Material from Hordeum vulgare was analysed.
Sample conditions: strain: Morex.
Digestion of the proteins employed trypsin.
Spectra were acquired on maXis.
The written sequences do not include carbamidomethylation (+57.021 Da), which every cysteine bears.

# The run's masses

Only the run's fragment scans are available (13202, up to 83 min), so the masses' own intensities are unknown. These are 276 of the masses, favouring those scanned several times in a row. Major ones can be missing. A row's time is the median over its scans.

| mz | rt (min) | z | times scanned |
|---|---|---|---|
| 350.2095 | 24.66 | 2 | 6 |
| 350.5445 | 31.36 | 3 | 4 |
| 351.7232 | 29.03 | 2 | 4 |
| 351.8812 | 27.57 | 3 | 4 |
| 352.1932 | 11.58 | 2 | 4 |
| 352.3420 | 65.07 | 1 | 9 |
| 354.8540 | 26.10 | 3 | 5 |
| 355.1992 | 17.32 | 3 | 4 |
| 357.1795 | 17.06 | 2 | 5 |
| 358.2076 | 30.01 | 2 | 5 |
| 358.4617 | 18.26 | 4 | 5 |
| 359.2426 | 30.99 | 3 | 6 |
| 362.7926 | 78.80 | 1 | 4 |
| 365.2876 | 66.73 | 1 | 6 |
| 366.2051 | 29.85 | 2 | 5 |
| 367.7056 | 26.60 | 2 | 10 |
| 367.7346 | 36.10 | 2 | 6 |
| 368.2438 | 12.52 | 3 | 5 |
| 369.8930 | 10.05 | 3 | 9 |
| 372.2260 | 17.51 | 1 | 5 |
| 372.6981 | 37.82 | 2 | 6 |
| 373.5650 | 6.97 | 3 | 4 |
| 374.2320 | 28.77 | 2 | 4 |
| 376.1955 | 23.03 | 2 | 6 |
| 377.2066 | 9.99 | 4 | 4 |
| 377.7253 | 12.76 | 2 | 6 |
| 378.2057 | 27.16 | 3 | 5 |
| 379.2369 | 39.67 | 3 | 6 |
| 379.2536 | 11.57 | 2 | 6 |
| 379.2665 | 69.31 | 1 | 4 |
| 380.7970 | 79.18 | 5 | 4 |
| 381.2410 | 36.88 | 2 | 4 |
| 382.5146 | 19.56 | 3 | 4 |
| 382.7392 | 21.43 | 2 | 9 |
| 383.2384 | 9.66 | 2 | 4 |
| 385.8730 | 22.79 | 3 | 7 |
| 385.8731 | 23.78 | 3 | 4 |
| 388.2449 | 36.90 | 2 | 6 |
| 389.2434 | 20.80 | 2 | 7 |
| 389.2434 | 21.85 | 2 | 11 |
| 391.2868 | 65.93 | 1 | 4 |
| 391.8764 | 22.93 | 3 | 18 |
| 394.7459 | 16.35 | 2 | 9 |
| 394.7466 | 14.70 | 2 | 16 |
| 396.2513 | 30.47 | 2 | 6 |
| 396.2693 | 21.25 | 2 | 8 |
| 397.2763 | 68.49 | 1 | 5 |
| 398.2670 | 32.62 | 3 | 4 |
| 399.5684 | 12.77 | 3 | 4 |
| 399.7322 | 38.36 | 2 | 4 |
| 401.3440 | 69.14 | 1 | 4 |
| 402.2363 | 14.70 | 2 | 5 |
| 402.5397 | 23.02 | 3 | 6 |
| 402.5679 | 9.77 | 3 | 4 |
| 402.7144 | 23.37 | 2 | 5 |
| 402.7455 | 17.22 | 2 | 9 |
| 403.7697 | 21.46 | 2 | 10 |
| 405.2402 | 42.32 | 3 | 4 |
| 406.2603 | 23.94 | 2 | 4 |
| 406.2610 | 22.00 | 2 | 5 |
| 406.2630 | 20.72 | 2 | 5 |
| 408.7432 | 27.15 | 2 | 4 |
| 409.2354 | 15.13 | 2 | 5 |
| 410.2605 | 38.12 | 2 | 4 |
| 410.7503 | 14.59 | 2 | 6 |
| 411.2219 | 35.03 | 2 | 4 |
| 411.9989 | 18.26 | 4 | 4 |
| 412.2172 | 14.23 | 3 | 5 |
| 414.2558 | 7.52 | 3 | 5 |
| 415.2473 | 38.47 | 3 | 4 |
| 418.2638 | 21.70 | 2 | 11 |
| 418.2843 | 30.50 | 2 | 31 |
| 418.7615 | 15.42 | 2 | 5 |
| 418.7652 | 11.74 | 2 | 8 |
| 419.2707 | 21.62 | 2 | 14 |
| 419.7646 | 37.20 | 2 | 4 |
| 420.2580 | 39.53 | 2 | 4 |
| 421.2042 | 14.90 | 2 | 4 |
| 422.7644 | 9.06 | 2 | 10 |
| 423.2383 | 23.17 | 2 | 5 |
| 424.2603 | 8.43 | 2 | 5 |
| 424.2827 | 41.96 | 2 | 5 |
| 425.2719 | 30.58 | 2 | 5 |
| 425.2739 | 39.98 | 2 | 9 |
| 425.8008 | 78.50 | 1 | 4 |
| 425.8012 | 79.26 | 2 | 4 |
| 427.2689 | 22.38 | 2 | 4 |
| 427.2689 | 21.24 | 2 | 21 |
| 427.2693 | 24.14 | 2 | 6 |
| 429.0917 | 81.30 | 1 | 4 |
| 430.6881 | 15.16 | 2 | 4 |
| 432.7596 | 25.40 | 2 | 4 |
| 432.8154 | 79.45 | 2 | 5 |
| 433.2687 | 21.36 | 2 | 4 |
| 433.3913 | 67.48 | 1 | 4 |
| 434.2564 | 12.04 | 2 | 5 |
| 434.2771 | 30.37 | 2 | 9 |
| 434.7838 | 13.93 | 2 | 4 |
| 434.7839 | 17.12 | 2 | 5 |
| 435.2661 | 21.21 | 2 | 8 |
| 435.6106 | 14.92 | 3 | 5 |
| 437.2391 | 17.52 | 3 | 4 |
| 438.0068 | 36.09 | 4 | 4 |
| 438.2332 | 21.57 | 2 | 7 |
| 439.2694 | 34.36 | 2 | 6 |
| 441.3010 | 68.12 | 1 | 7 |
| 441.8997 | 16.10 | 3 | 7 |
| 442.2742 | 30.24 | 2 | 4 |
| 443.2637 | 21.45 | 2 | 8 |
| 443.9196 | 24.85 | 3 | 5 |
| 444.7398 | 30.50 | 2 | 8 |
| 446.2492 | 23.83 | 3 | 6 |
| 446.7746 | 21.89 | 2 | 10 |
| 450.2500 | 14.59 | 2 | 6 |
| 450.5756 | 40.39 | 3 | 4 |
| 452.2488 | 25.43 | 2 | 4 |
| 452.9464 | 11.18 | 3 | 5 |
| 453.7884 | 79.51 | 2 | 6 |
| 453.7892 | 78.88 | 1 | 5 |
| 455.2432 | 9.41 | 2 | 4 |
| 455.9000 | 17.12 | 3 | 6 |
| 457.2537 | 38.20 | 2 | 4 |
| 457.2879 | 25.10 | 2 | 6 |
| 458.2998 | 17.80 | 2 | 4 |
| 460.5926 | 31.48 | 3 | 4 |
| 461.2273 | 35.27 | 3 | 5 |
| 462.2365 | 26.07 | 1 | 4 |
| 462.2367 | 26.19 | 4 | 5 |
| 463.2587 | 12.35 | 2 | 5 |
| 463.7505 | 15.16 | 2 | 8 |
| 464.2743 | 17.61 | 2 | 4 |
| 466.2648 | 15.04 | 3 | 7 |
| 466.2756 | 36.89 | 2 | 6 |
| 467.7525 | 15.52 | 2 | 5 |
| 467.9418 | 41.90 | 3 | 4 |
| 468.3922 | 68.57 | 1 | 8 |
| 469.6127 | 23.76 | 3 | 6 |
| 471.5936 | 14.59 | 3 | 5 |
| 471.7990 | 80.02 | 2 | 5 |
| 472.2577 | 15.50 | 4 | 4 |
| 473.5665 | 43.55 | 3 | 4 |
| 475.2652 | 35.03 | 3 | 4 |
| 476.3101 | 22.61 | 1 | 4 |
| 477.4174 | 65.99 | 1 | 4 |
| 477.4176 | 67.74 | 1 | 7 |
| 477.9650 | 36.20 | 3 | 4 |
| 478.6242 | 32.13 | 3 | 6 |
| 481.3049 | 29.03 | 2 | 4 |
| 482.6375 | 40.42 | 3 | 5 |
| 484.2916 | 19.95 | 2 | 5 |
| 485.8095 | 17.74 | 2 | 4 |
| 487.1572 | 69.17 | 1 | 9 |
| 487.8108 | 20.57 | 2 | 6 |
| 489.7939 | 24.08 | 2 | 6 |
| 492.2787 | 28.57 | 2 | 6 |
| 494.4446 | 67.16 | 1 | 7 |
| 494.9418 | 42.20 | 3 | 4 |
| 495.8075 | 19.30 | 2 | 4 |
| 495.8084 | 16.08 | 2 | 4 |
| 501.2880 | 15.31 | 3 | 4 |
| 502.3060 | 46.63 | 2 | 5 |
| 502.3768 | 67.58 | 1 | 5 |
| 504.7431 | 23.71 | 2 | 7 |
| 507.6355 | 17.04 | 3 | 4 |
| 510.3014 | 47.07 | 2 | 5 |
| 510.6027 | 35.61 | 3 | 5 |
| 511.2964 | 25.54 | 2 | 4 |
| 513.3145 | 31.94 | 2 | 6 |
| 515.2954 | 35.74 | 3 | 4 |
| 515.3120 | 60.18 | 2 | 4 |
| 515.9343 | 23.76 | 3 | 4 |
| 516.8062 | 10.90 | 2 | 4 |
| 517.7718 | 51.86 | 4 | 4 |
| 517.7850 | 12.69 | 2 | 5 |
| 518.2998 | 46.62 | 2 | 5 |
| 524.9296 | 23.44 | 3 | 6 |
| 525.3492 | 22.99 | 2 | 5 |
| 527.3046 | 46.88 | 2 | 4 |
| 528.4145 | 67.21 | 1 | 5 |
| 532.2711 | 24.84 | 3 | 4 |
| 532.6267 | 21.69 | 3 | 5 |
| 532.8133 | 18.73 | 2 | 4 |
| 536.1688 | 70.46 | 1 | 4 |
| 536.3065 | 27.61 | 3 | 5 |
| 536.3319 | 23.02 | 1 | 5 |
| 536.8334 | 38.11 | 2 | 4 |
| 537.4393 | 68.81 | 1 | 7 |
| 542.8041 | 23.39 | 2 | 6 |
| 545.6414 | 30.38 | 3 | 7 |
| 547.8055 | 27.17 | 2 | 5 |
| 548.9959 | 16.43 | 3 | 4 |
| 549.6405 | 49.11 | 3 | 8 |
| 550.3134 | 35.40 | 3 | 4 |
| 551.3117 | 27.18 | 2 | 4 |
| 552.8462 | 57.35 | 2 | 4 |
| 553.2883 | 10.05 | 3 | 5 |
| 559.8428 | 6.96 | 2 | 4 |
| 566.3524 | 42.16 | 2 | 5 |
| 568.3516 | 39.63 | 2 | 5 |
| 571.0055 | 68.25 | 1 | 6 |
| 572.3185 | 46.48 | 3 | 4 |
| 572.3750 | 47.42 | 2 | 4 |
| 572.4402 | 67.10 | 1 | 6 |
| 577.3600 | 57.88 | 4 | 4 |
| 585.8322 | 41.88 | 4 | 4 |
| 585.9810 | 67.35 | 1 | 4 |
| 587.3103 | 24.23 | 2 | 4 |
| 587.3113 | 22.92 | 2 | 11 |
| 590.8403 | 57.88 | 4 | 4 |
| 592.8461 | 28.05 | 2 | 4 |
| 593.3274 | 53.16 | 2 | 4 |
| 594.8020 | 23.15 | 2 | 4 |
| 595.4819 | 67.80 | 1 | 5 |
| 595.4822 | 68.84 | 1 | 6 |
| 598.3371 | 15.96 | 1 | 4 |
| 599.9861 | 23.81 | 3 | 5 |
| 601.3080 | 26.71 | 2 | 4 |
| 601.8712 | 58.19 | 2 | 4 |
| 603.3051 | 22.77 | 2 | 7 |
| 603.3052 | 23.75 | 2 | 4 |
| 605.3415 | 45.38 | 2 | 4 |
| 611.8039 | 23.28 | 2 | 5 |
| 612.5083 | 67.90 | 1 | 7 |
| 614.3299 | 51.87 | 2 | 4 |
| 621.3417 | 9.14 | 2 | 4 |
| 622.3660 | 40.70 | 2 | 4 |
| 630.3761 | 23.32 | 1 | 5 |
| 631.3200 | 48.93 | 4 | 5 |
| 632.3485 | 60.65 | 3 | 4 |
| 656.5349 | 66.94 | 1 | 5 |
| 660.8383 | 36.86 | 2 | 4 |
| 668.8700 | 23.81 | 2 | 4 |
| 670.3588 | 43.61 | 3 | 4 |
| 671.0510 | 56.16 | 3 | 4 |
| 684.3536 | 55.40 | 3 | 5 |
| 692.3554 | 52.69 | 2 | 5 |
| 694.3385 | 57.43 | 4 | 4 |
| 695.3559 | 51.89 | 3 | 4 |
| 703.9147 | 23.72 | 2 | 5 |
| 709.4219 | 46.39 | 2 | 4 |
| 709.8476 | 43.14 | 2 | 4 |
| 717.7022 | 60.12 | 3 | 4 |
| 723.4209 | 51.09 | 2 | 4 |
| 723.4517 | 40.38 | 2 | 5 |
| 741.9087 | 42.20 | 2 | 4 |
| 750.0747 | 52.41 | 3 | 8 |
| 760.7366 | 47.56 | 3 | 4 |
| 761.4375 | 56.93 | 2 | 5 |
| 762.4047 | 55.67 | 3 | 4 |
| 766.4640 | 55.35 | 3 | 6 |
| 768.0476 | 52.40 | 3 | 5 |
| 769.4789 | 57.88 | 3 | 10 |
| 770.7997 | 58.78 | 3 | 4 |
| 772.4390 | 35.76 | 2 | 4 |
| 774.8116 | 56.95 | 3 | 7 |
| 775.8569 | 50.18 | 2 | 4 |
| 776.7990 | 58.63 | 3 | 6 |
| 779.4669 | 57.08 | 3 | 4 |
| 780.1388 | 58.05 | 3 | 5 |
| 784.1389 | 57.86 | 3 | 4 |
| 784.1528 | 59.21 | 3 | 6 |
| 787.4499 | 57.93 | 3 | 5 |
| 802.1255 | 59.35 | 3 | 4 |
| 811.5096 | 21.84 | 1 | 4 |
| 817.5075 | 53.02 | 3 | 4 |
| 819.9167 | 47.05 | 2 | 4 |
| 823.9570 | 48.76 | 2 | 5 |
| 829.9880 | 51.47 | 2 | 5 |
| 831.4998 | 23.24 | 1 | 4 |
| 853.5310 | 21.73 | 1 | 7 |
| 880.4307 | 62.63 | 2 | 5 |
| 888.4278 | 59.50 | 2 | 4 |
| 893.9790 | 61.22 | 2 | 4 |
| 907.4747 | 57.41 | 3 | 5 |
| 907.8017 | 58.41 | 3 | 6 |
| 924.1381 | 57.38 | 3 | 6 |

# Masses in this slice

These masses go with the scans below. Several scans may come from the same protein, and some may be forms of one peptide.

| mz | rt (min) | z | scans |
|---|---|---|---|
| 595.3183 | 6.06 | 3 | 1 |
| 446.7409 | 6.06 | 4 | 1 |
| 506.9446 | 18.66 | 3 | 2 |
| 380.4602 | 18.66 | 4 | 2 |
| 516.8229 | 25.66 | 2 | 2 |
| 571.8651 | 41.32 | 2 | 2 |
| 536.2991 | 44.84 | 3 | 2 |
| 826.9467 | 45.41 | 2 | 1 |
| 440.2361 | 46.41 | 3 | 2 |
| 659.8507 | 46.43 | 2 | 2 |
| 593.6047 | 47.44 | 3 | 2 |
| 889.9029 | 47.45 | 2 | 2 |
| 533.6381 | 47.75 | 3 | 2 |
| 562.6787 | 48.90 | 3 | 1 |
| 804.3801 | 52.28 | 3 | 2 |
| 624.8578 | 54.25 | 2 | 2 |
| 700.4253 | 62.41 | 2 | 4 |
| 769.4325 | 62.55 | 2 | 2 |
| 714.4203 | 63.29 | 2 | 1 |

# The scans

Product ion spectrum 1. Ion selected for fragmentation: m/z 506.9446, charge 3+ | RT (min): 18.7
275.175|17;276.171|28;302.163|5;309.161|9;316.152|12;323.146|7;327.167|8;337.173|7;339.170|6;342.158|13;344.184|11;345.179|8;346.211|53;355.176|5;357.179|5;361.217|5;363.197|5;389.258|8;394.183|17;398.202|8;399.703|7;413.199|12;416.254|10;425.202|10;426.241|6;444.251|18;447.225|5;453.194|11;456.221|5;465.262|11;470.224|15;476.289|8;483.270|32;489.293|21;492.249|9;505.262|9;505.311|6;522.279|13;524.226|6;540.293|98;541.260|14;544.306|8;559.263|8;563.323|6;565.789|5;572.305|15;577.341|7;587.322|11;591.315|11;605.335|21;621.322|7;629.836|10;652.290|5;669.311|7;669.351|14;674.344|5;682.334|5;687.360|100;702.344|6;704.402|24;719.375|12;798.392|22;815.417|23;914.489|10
Fragment ions: 687.360 y7; 540.293 y6; 346.211 y4; 483.270 y5; 276.171 internal FK; 704.402 b6; 815.417 y8; 798.392 y8-NH3; 605.335 b5; 444.251 internal KSEV; 275.175 y3; 342.158 internal FGH; 413.199 internal FGHA; 316.152 internal SEV; 344.184 y7++; 587.322 b5-H2O; 629.836 y12++; 914.489 y9; 492.249 internal FKSE; 327.167 internal KSE-H2O; 476.289 b4; 345.179 internal KSE; 389.258 b3; 323.146 internal GHAG; 621.322 y12-NH3++; 577.341 a5; 399.703 y8-NH3++; 339.170 internal EVQ-H2O; 357.179 internal EVQ; 565.789 y11++
Leading candidate: LFKSEVQFGHAGAK, 99%

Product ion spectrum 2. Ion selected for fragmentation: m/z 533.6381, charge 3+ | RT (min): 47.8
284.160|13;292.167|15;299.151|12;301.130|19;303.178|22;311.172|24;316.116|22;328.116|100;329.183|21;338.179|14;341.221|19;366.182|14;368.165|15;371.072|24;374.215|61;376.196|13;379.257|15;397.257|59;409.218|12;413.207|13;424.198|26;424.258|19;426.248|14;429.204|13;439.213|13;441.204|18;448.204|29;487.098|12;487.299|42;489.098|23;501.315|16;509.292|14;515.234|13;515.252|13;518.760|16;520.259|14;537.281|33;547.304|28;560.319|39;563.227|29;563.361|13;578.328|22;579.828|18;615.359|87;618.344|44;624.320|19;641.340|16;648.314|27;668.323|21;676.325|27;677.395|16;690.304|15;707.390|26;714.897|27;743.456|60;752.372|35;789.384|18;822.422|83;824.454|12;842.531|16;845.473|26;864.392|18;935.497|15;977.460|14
Fragment ions: 615.359 y5; 374.215 y3; 743.456 y6; 487.299 y4; 714.897 y13++; 311.172 b4-H2O; 303.178 y2; 316.116 internal GEE; 329.183 b4; 424.258 b5-H2O; 842.531 y7
Leading candidate: GLGTIGEEVKQLAQR, 99%
Probable co-eluting peptide: SQISHAQPDDLIDFYHLK, charge 4, m/z 532.52; its peaks: 397.257 y3; 560.319 y4; 707.390 y5; 752.372 b7; 822.422 y6; 935.497 y7

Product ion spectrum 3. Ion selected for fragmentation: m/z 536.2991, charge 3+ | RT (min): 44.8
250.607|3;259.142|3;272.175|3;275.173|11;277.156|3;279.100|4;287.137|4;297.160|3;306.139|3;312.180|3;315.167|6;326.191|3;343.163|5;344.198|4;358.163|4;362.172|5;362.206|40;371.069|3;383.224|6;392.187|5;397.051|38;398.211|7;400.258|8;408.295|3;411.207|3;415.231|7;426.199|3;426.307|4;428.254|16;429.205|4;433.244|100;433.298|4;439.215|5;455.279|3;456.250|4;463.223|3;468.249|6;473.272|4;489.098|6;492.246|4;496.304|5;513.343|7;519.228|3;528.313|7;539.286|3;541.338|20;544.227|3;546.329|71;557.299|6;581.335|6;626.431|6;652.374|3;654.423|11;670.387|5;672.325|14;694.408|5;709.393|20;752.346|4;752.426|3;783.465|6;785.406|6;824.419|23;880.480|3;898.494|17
Fragment ions: 433.244 y5; 546.329 y6; 362.206 y4; 824.419 y8; 541.338 b5; 709.393 y7; 898.494 b8; 428.254 internal LKAD; 275.173 y3; 654.423 b6; 415.231 y5-H2O; 528.313 y6-H2O; 513.343 a5; 626.431 a6; 315.167 internal KAD; 783.465 b7; 392.187 internal DYL; 344.198 y4-H2O; 287.137 internal ASGA; 279.100 internal DY; 358.163 internal DIE; 426.307 b4; 880.480 b8-H2O; 277.156 internal YL; 463.223 internal DYLA
Leading candidate: ILKADIEDYLASGAK, 99%

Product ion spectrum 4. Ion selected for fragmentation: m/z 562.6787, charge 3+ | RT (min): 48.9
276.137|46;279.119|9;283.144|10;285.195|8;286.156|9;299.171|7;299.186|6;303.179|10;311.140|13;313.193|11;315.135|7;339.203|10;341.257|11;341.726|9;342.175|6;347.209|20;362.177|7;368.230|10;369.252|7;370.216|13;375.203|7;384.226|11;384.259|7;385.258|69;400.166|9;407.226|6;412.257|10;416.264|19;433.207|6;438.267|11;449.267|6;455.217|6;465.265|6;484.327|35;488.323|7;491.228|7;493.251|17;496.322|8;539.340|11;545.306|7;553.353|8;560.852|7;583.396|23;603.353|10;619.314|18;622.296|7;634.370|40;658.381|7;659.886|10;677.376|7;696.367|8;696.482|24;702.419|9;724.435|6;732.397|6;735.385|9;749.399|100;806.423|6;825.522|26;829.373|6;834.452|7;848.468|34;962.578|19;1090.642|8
Fragment ions: 385.258 y3; 484.327 y4; 825.522 y7; 696.482 y6; 583.396 y5; 962.578 y8; 341.257 a4; 368.230 y3-NH3; 1090.642 y9; 369.252 b4; 299.171 internal AVQ; 724.435 b8
Leading candidate: IAAIGAVQHELVVPLR, 99%

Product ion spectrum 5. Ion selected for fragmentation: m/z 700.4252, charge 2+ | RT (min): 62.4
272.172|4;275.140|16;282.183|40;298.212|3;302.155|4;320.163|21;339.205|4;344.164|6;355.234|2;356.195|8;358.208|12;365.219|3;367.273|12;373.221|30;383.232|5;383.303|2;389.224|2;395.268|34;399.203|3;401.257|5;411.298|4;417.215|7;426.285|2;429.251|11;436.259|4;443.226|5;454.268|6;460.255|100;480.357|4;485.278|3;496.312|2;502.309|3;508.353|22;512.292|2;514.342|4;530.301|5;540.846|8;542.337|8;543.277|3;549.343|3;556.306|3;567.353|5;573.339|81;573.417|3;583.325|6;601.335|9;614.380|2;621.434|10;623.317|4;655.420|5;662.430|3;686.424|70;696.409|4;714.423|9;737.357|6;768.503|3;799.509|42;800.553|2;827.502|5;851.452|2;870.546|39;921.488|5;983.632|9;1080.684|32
Fragment ions: 460.255 y4; 573.339 y5; 686.424 y6; 799.509 y7; 282.183 internal PLA; 870.546 y8; 395.268 internal PLAL; 1080.684 y10; 373.221 y3; 508.353 internal PLALI; 320.163 b3; 429.251 internal AFPL; 621.434 internal PLALIL; 601.335 b6; 714.423 b7; 983.632 y9; 540.846 y10++; 356.195 y3-NH3; 417.215 b4; 583.325 b6-H2O; 827.502 b8; 443.226 y4-NH3; 530.301 b5; 696.409 b7-H2O; 411.298 internal LALI; 302.155 b3-H2O; 298.212 internal LAL; 502.309 a5; 399.203 b4-H2O; 614.380 y11++; 389.224 a4; 512.292 b5-H2O
Leading candidate: TAFPLALILSPTR, 99%

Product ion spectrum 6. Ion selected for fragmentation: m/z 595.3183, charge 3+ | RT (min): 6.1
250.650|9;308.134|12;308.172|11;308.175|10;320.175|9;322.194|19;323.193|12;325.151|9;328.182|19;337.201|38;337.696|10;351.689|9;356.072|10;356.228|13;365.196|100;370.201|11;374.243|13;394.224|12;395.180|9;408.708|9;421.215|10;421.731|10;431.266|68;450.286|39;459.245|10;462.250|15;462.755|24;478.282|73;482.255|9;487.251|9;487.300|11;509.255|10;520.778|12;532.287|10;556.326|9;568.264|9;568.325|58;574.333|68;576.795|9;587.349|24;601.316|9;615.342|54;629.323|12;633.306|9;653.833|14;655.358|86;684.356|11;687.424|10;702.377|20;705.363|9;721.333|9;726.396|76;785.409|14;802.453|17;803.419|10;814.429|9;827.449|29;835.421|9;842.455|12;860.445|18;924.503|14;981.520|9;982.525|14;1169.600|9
Fragment ions: 365.196 b4; 655.358 y6; 726.396 y7; 478.282 b5; 431.266 y4; 568.325 y5; 615.342 b6; 450.286 a5; 337.201 a4; 827.449 y8; 462.755 y9++; 587.349 a6; 702.377 b7; 328.182 y6++; 860.445 b9; 924.503 y9; 785.409 b8-H2O; 653.833 y13++; 374.243 y3; 308.172 b6++; 803.419 b8; 308.175 internal VAH; 814.429 y16++; 351.689 b7++; 981.520 y10; 1169.600 y12; 482.255 y10-H2O++; 576.795 y12-NH3++
Leading candidate: GVAHIHSTGPTASHGNIK, 99%

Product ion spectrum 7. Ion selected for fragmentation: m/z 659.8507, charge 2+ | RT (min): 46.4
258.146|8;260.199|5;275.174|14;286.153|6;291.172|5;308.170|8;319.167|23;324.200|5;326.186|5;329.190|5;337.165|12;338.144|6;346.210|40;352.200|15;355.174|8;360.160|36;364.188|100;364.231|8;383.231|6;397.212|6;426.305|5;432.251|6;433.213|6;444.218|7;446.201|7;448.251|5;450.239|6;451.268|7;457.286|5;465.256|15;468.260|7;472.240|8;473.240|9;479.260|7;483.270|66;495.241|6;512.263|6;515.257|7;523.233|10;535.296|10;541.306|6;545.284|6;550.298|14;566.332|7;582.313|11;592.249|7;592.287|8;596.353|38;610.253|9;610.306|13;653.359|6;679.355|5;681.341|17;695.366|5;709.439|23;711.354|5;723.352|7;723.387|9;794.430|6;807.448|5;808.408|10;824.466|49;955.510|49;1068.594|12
Fragment ions: 364.188 b3; 483.270 y4; 955.510 y8; 824.466 y7; 346.210 y3; 596.353 y5; 360.160 internal LMD; 709.439 y6; 465.256 y4-H2O; 275.174 y2; 1068.594 y9; 337.165 internal HAQ; 610.253 b5; 258.146 y2-NH3; 592.249 b5-H2O; 807.448 y7-NH3
Leading candidate: SYLMDLIHAQK, 99%

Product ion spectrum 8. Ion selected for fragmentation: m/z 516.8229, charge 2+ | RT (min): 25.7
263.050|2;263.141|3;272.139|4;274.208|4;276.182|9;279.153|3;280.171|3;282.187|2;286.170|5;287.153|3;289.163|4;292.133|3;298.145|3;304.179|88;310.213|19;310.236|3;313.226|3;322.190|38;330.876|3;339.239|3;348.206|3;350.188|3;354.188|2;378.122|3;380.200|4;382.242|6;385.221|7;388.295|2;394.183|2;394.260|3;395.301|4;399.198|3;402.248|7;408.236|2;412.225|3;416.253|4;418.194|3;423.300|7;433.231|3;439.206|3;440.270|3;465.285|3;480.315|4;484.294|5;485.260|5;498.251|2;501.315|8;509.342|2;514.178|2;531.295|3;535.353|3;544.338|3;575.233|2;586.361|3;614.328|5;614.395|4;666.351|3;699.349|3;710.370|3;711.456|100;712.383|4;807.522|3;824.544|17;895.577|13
Fragment ions: 711.456 y7; 304.179 b3-H2O; 322.190 b3; 310.213 internal PIV; 824.544 y8; 895.577 y9; 501.315 y5; 423.300 internal IPIV; 385.221 y4-NH3; 402.248 y4; 484.294 y5-NH3; 272.139 y3-NH3; 289.163 y3; 614.395 y6; 807.522 y8-NH3
Leading candidate: HAIPIVIGGR, 99%

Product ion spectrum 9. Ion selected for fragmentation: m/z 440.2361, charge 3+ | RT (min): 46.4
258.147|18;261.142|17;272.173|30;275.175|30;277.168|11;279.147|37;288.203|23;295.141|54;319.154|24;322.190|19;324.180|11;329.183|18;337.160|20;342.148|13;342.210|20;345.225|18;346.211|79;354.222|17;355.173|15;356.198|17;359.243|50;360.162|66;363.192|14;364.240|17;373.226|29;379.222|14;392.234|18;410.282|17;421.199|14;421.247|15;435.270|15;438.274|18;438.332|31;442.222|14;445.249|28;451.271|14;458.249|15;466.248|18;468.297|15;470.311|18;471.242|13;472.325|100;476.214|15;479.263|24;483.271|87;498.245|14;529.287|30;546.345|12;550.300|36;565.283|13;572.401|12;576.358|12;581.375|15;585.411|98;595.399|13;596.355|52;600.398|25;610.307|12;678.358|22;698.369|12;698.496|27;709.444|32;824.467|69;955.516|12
The same neutral mass as scan 7, at another charge and at about the same time. The peaks in common include that scan's y2, y3, y4, y5, y6, y7 and y8.
Fragment ions: 483.271 y4; 346.211 y3; 824.467 y7; 360.162 internal LMD; 596.355 y5; 709.444 y6; 275.175 y2; 479.263 internal DLIH; 322.190 internal IHA; 466.248 y4-NH3; 258.147 y2-NH3; 329.183 y3-NH3; 955.516 y8
Leading candidate: SYLMDLIHAQK, 99%

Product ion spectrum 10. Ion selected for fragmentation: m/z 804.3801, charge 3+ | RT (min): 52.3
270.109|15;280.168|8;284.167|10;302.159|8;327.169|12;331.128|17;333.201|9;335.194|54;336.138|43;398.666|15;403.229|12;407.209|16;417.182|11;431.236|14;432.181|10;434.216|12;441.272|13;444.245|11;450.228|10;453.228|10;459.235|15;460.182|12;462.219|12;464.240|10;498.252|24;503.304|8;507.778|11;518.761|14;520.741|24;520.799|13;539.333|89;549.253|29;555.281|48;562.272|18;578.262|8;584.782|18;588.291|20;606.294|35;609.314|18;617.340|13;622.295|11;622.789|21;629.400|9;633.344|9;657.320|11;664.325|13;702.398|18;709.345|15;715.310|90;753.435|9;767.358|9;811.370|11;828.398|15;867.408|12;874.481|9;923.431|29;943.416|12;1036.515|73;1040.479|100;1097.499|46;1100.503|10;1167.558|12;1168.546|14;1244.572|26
Fragment ions: 1040.479 y9; 715.310 y6; 1036.515 b10; 335.194 y3; 555.281 y5; 1097.499 y10; 336.138 internal MFG; 606.294 b6; 549.253 y10++; 923.431 b9; 1244.572 y11; 520.741 y9++; 622.789 y11++; 562.272 internal PYGIM; 331.128 internal GGDT; 828.398 y7; 270.109 internal GPD; 709.345 internal PYGIMF; 518.761 b10++; 462.219 b9++; 1167.558 b11; 943.416 y8; 811.370 y7-NH3; 417.182 internal FGPD
Leading candidate: KFGGDTPYGIMFGPDICGYSTK, 99%

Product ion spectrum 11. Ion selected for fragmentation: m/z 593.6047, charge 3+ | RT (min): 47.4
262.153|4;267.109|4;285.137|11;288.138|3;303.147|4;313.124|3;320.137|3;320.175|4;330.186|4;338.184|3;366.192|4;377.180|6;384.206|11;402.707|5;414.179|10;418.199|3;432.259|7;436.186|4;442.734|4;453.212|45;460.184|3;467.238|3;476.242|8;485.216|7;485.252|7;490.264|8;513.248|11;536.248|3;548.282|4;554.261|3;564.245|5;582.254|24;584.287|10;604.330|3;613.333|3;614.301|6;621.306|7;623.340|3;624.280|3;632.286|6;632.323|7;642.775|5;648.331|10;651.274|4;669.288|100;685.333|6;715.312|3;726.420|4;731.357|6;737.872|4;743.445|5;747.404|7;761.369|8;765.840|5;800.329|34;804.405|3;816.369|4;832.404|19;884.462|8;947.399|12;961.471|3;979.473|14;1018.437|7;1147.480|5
Fragment ions: 669.288 y5; 453.212 y3; 800.329 y6; 582.254 y4; 832.404 b7; 979.473 b8; 947.399 y7; 513.248 internal VFHE; 285.137 internal FH; 384.206 internal VFH; 414.179 internal FHE; 761.369 b6; 485.216 internal FHEA; 1018.437 y8; 632.323 b5; 485.252 internal TVFH; 642.775 y10++; 765.840 y12++; 564.245 y4-H2O; 1147.480 y9; 816.369 y13++; 330.186 b3-H2O; 267.109 internal HE; 651.274 y5-H2O; 436.186 y3-NH3; 320.175 internal YR; 604.330 a5; 536.248 internal SEYR; 804.405 a7; 961.471 b8-H2O
Leading candidate: FTVFHEAFMSEYRD, 99%

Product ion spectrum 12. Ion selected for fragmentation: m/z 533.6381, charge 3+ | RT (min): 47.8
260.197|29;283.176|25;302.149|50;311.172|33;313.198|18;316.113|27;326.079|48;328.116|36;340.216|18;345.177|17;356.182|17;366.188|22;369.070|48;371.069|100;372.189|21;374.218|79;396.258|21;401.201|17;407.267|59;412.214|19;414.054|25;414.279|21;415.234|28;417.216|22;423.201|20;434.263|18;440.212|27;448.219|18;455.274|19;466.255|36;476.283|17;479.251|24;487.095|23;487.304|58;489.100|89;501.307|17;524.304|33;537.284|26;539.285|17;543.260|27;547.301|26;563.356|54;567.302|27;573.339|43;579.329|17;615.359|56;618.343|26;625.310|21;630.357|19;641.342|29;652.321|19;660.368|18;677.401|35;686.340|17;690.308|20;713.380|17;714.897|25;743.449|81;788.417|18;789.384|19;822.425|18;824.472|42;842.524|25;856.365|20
Same precursor as scan 2 and at about the same time. The peaks in common include that scan's y3, y4, y5, y6, y7 and y13++.
Fragment ions: 743.449 y6; 374.218 y3; 487.304 y4; 615.359 y5; 311.172 b4-H2O; 714.897 y13++; 842.524 y7
Leading candidate: GLGTIGEEVKQLAQR, 90%

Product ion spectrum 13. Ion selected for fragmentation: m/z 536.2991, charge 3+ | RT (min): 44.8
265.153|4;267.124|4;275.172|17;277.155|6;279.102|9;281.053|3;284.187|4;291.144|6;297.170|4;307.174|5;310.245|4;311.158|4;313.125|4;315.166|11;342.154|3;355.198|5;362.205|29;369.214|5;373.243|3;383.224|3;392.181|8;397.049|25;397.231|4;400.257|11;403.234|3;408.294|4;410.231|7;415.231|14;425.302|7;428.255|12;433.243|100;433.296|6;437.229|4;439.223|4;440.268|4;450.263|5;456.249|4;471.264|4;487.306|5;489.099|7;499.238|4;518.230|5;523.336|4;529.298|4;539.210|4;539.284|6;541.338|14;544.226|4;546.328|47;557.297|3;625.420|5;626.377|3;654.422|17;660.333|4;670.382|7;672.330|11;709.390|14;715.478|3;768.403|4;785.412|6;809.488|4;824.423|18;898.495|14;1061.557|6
The same precursor as scan 3 and at about the same time. Shared peaks include scan 3's b6, b8, y3, y4, y5, y6, y7 and y8.
Fragment ions: 433.243 y5; 546.328 y6; 362.205 y4; 824.423 y8; 275.172 y3; 654.422 b6; 541.338 b5; 415.231 y5-H2O; 709.390 y7; 898.495 b8; 428.255 internal LKAD; 315.166 internal KAD; 392.181 internal DYL; 277.155 internal YL; 1061.557 b9; 355.198 y7++; 265.153 y6-NH3++; 529.298 y6-NH3; 408.294 b4-H2O
Leading candidate: ILKADIEDYLASGAK, 99%

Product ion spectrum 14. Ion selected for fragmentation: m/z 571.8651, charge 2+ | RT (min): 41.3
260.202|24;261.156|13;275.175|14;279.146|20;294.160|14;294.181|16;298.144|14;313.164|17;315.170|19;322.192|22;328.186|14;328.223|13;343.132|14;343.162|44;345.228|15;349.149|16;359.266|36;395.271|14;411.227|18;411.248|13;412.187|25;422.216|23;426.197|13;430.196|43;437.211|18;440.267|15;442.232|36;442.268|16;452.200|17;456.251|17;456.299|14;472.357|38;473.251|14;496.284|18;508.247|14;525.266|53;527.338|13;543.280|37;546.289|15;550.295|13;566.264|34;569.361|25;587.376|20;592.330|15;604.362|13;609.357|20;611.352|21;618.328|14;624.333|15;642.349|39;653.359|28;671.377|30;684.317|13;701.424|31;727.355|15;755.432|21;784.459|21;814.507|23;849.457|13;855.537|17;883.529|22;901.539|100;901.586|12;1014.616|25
Fragment ions: 901.539 y8; 343.162 internal IND; 430.196 internal SIND; 472.357 y4; 442.232 internal NDLV; 359.266 y3; 701.424 y6; 671.377 b6; 653.359 b6-H2O; 569.361 y5-H2O; 1014.616 y9; 260.202 y2; 814.507 y7; 883.529 b8; 784.459 b7; 587.376 y5; 315.170 internal SIN; 855.537 a8; 442.268 b8++; 328.186 internal DLV
Leading candidate: KISINDLVIK, 99%

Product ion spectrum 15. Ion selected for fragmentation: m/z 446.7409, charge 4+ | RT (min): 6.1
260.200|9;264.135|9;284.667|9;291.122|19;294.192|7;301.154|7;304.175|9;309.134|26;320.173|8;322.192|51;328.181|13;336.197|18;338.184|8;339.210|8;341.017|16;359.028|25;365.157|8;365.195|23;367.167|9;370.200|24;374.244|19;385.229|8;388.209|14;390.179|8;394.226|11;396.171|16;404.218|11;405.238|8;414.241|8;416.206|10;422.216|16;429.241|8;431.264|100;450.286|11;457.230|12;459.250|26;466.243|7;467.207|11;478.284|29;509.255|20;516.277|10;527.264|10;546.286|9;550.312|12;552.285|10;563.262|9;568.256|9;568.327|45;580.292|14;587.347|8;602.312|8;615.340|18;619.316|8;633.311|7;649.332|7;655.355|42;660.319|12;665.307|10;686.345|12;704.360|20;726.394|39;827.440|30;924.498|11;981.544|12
Same neutral mass as scan 6, in a different charge state and at about the same time. Shared peaks include that scan's y3, y4, y5, y6, y6++, y7, y8 and y9.
Fragment ions: 431.264 y4; 322.192 internal AHI; 568.327 y5; 655.355 y6; 726.394 y7; 827.440 y8; 478.284 b5; 459.250 internal AHIH; 309.134 internal HGN; 365.195 b4; 374.244 y3; 615.340 b6; 422.216 internal HGNI; 388.209 internal HIH; 328.181 y6++; 450.286 a5; 924.498 y9; 284.667 y5++; 260.200 y2; 320.173 internal IHS-H2O; 587.347 a6; 414.241 y4-NH3; 338.184 internal IHS
Leading candidate: GVAHIHSTGPTASHGNIK, 99%

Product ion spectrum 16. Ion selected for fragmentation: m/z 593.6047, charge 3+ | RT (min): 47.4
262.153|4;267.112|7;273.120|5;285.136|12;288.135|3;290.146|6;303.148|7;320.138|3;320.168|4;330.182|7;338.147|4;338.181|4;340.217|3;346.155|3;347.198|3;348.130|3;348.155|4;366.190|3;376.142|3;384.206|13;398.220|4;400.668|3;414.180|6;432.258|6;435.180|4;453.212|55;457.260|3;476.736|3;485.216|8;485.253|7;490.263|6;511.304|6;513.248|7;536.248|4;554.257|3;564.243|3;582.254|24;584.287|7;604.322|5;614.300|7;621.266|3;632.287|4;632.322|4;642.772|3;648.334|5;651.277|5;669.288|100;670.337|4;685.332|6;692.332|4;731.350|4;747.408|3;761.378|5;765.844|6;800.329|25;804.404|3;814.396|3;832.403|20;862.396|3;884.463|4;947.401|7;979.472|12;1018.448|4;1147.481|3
Same precursor as scan 11 and at about the same time. Shared peaks include that scan's y3, y4, y5, y6, y7, y9, y10++ and y12++.
Fragment ions: 669.288 y5; 453.212 y3; 800.329 y6; 582.254 y4; 832.403 b7; 384.206 internal VFH; 979.472 b8; 285.136 internal FH; 485.216 internal FHEA; 330.182 b3-H2O; 267.112 internal HE; 513.248 internal VFHE; 485.253 internal TVFH; 947.401 y7; 290.146 y2; 414.180 internal FHE; 765.844 y12++; 273.120 y2-NH3; 651.277 y5-H2O; 536.248 internal SEYR; 348.155 internal EAF; 632.322 b5; 338.147 internal HEA; 1147.481 y9; 642.772 y10++; 814.396 b7-H2O; 804.404 a7; 564.243 y4-H2O; 400.668 y6++; 320.138 internal HEA-H2O
Leading candidate: FTVFHEAFMSEYRD, 99%

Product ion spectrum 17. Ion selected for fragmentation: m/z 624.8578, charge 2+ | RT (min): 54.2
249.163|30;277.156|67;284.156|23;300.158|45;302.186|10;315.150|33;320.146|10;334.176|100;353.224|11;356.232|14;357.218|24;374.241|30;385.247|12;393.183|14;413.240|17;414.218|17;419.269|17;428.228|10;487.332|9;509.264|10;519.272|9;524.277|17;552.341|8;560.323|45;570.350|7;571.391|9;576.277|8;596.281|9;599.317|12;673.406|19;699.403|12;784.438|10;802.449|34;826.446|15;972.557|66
Fragment ions: 334.176 b3; 277.156 b2; 972.557 y8; 300.158 internal GIE; 560.323 y4; 802.449 y6; 249.163 a2; 374.241 y3; 357.218 y3-NH3; 673.406 y5; 414.218 internal WQV; 413.240 internal IGIE; 356.232 y3-H2O; 428.228 internal LWQ; 784.438 y6-H2O
Leading candidate: YIGIELWQVK, 99%

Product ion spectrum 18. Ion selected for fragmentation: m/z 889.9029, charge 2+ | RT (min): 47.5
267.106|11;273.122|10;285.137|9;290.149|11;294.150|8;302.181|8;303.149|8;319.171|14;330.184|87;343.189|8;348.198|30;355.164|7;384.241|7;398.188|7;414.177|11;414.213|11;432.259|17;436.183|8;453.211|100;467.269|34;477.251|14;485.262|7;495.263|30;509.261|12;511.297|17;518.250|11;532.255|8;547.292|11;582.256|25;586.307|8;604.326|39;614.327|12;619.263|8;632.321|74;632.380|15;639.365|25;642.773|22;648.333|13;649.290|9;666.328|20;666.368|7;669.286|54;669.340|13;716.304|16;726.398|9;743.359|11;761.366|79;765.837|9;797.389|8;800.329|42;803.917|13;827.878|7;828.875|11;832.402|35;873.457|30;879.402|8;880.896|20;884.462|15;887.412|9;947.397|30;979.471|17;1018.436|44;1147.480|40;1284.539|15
The same neutral mass as scan 11, at another charge and at about the same time. The peaks in common include that scan's y4, y5, y6, y7, y8, y9, y10++ and y12++.
Fragment ions: 453.211 y3; 330.184 b3-H2O; 761.366 b6; 632.321 b5; 669.286 y5; 1018.436 y8; 800.329 y6; 1147.480 y9; 604.326 a5; 832.402 b7; 467.269 a4; 947.397 y7; 348.198 b3; 495.263 b4; 582.256 y4; 642.773 y10++; 880.896 parent-H2O++; 979.471 b8; 716.304 y11++; 1284.539 y10; 477.251 b4-H2O; 414.177 internal FHE; 743.359 b6-H2O; 290.149 y2; 273.122 y2-NH3; 285.137 internal FH; 765.837 y12++; 436.183 y3-NH3
Leading candidate: FTVFHEAFMSEYRD, 99%

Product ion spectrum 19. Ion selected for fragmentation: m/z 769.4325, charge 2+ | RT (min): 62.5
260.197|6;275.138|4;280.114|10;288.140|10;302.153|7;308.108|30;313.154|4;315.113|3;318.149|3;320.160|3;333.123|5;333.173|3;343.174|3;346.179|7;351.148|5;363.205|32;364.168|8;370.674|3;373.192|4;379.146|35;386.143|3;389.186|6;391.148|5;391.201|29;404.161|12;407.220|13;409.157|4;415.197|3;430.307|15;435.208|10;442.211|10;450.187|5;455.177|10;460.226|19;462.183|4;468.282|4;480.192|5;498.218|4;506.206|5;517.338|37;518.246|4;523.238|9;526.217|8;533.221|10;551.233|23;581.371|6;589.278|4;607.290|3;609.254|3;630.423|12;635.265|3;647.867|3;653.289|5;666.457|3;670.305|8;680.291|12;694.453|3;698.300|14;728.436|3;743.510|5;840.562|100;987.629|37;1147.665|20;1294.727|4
Fragment ions: 840.562 y8; 987.629 y9; 517.338 y5; 379.146 internal AFC; 363.205 a4; 308.108 internal FC; 391.201 b4; 551.233 b5; 1147.665 y10; 430.307 y4; 698.300 b6; 630.423 y6; 680.291 b6-H2O; 533.221 b5-H2O; 455.177 internal FCF; 280.114 internal FC-CO; 523.238 a5; 526.217 internal AFCF; 670.305 a6; 581.371 internal PIISGI; 260.197 y2; 743.510 y7; 450.187 internal AAFC; 373.192 b4-H2O; 1294.727 y11; 468.282 internal PIISG; 518.246 internal CFPI; 647.867 y11++
Leading candidate: TAAFCFPIISGILK, 99%

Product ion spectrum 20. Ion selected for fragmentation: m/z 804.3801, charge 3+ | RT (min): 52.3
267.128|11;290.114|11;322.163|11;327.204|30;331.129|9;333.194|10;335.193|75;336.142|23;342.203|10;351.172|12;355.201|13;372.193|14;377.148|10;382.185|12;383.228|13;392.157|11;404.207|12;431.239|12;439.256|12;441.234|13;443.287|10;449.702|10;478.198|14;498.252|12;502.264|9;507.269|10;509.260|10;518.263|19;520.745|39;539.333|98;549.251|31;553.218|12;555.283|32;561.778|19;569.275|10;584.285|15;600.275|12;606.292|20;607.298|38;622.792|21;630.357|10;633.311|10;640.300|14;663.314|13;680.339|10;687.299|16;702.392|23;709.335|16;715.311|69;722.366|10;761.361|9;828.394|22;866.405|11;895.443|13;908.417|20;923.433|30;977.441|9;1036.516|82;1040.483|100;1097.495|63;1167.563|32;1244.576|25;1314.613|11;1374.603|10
The same precursor as scan 10 and at about the same time. Shared peaks include scan 10's y6, y7, y9, y9++, y10, y10++, y11 and y11++.
Fragment ions: 1040.483 y9; 1036.516 b10; 335.193 y3; 715.311 y6; 1097.495 y10; 520.745 y9++; 555.283 y5; 1167.563 b11; 549.251 y10++; 923.433 b9; 1244.576 y11; 336.142 internal MFG; 828.394 y7; 622.792 y11++; 606.292 b6; 584.285 b11++; 498.252 y4; 866.405 b8; 1314.613 b12; 333.194 b3; 377.148 internal FGGD; 331.129 internal GGDT
Leading candidate: KFGGDTPYGIMFGPDICGYSTK, 99%

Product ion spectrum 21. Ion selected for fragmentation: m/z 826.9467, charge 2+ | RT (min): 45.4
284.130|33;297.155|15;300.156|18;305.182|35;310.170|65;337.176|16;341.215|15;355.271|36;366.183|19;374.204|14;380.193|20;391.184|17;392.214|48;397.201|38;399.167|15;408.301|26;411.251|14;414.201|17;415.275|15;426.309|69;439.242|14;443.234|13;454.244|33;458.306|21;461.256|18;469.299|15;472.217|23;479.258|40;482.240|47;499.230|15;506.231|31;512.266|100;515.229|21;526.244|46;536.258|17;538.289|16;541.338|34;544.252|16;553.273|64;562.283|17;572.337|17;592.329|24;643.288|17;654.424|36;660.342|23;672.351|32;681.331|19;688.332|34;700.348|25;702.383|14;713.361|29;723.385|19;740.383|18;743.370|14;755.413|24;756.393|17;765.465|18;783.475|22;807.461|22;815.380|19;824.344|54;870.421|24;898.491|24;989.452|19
Fragment ions: 426.309 b4; 392.214 y4; 654.424 b6; 355.271 b3; 305.182 y3; 541.338 b5; 408.301 b4-H2O; 870.421 y8; 898.491 b8; 592.329 y6; 300.156 internal ADI; 374.204 y4-H2O
Leading candidate: ILKADIEDYLSSASK, 99%

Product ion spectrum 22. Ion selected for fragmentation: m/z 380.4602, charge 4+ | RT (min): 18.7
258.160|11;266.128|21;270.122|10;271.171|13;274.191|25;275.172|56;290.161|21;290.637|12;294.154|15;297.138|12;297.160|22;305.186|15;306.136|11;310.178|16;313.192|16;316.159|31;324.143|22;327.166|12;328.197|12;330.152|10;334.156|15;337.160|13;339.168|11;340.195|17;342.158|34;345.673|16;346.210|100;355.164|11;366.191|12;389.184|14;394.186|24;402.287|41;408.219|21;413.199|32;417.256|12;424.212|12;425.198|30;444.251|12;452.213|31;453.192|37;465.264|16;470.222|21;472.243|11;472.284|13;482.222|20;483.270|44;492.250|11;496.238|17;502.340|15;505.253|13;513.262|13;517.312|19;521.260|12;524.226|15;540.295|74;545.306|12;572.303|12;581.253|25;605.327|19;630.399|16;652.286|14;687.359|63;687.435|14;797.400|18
The same neutral mass as scan 1, in a different charge state and at about the same time. Recurring here: scan 1's b5, y3, y4, y5, y6 and y7.
Fragment ions: 346.210 y4; 540.295 y6; 687.359 y7; 275.172 y3; 483.270 y5; 342.158 internal FGH; 413.199 internal FGHA; 266.128 internal GHA; 408.219 y8++; 605.327 b5; 513.262 y10-H2O++; 328.197 y4-H2O; 492.250 internal FKSE
Leading candidate: LFKSEVQFGHAGAK, 99%

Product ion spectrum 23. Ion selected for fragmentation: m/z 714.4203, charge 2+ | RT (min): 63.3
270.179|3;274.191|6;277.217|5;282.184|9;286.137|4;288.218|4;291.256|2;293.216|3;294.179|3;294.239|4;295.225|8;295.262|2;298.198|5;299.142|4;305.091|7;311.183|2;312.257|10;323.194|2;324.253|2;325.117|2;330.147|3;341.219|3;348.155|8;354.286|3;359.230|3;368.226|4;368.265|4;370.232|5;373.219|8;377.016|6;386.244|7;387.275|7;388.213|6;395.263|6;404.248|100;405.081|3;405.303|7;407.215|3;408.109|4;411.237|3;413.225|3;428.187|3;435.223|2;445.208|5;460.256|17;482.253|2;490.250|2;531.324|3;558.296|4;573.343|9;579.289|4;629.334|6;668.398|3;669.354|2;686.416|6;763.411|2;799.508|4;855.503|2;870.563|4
Relative to scan 5, the neutral mass is about 27.99 Da heavier. Recurring here: that scan's y3, y4, y5, y6, y7 and y8. Moved by the same mass: that scan's b3 to 348.155, b4 to 445.208, b5 to 558.296, b6 to 629.334, b8 to 855.503.
Fragment ions: 460.256 y4; 573.343 y5; 282.184 internal PLA; 373.219 y3; 348.155 b3; 686.416 y6; 629.334 b6; 445.208 b4; 558.296 b5; 799.508 y7; 870.563 y8; 668.398 y6-H2O; 330.147 b3-H2O; 855.503 b8
Leading candidate: (+27.99)-TAFPLALILSPTR, 85% / something unlisted, 15%

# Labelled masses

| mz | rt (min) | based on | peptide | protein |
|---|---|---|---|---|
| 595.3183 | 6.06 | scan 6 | GVAHIHSTGPTASHGNIK | Predicted protein (F2D490) |
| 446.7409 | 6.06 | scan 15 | GVAHIHSTGPTASHGNIK | Predicted protein (F2D490) |
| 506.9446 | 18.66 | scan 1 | LFKSEVQFGHAGAK | ATP citrate synthase (A0A287KUR3) |
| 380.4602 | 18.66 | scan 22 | LFKSEVQFGHAGAK | ATP citrate synthase (A0A287KUR3) |
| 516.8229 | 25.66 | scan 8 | HAIPIVIGGR | RNA helicase (A0A287SNR6) |
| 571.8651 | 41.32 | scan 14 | KISINDLVIK | Acetyltransferase component of pyruvate dehydrogenase complex (A0A8I6XXG7) |
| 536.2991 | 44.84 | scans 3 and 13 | ILKADIEDYLASGAK | Acetyltransferase component of pyruvate dehydrogenase complex (A0A8I6XXG7) |
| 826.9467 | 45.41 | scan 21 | ILKADIEDYLSSASK | a variant or close relative of Acetyltransferase component of pyruvate dehydrogenase complex (A0A8I6XXG7) |
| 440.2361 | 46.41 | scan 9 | SYLMDLIHAQK | RNA helicase (A0A287SNR6) |
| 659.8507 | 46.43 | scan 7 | SYLMDLIHAQK | RNA helicase (A0A287SNR6) |
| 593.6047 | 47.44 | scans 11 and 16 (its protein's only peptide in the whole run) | FTVFHEAFMSEYRD | Alanine aminotransferase 2 (P52894) (rests on one peptide) |
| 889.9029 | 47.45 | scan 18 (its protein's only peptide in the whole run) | FTVFHEAFMSEYRD | Alanine aminotransferase 2 (P52894) (rests on one peptide) |
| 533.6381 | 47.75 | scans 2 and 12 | GLGTIGEEVKQLAQR | Acetyltransferase component of pyruvate dehydrogenase complex (A0A8I6XXG7) |
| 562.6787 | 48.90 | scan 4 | IAAIGAVQHELVVPLR | Predicted protein (F2D490) |
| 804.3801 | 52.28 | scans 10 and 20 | KFGGDTPYGIMFGPDICGYSTK | Calreticulin (F2D365) |
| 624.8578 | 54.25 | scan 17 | YIGIELWQVK | Calreticulin (F2D365) |
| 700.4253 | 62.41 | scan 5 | TAFPLALILSPTR | RNA helicase (A0A287SNR6) |
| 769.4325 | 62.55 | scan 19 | TAAFCFPIISGILK | RNA helicase (A0A287SNR6) |
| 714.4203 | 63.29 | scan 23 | (+27.99)-TAFPLALILSPTR | RNA helicase (A0A287SNR6) |

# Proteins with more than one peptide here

- Scans 2, 3, 12, 13, 14 and 21: 4 peptides of Acetyltransferase component of pyruvate dehydrogenase complex (LOC123404819, A0A8I6XXG7) or of its close relatives.
- Scans 4, 6 and 15: 2 peptides of Predicted protein (F2D490). These scans cover residues 437-452 and 503-520 of its 689 residues.
- Scans 5, 7, 8, 9, 19 and 23: 4 peptides of RNA helicase (LOC123452849, A0A287SNR6). These scans cover residues 207-216, 229-242, 253-265 and 418-428 of its 635 residues.
- Scans 10, 17 and 20: 2 peptides of Calreticulin (F2D365). These scans cover residues 127-148 and 320-329 of its 419 residues.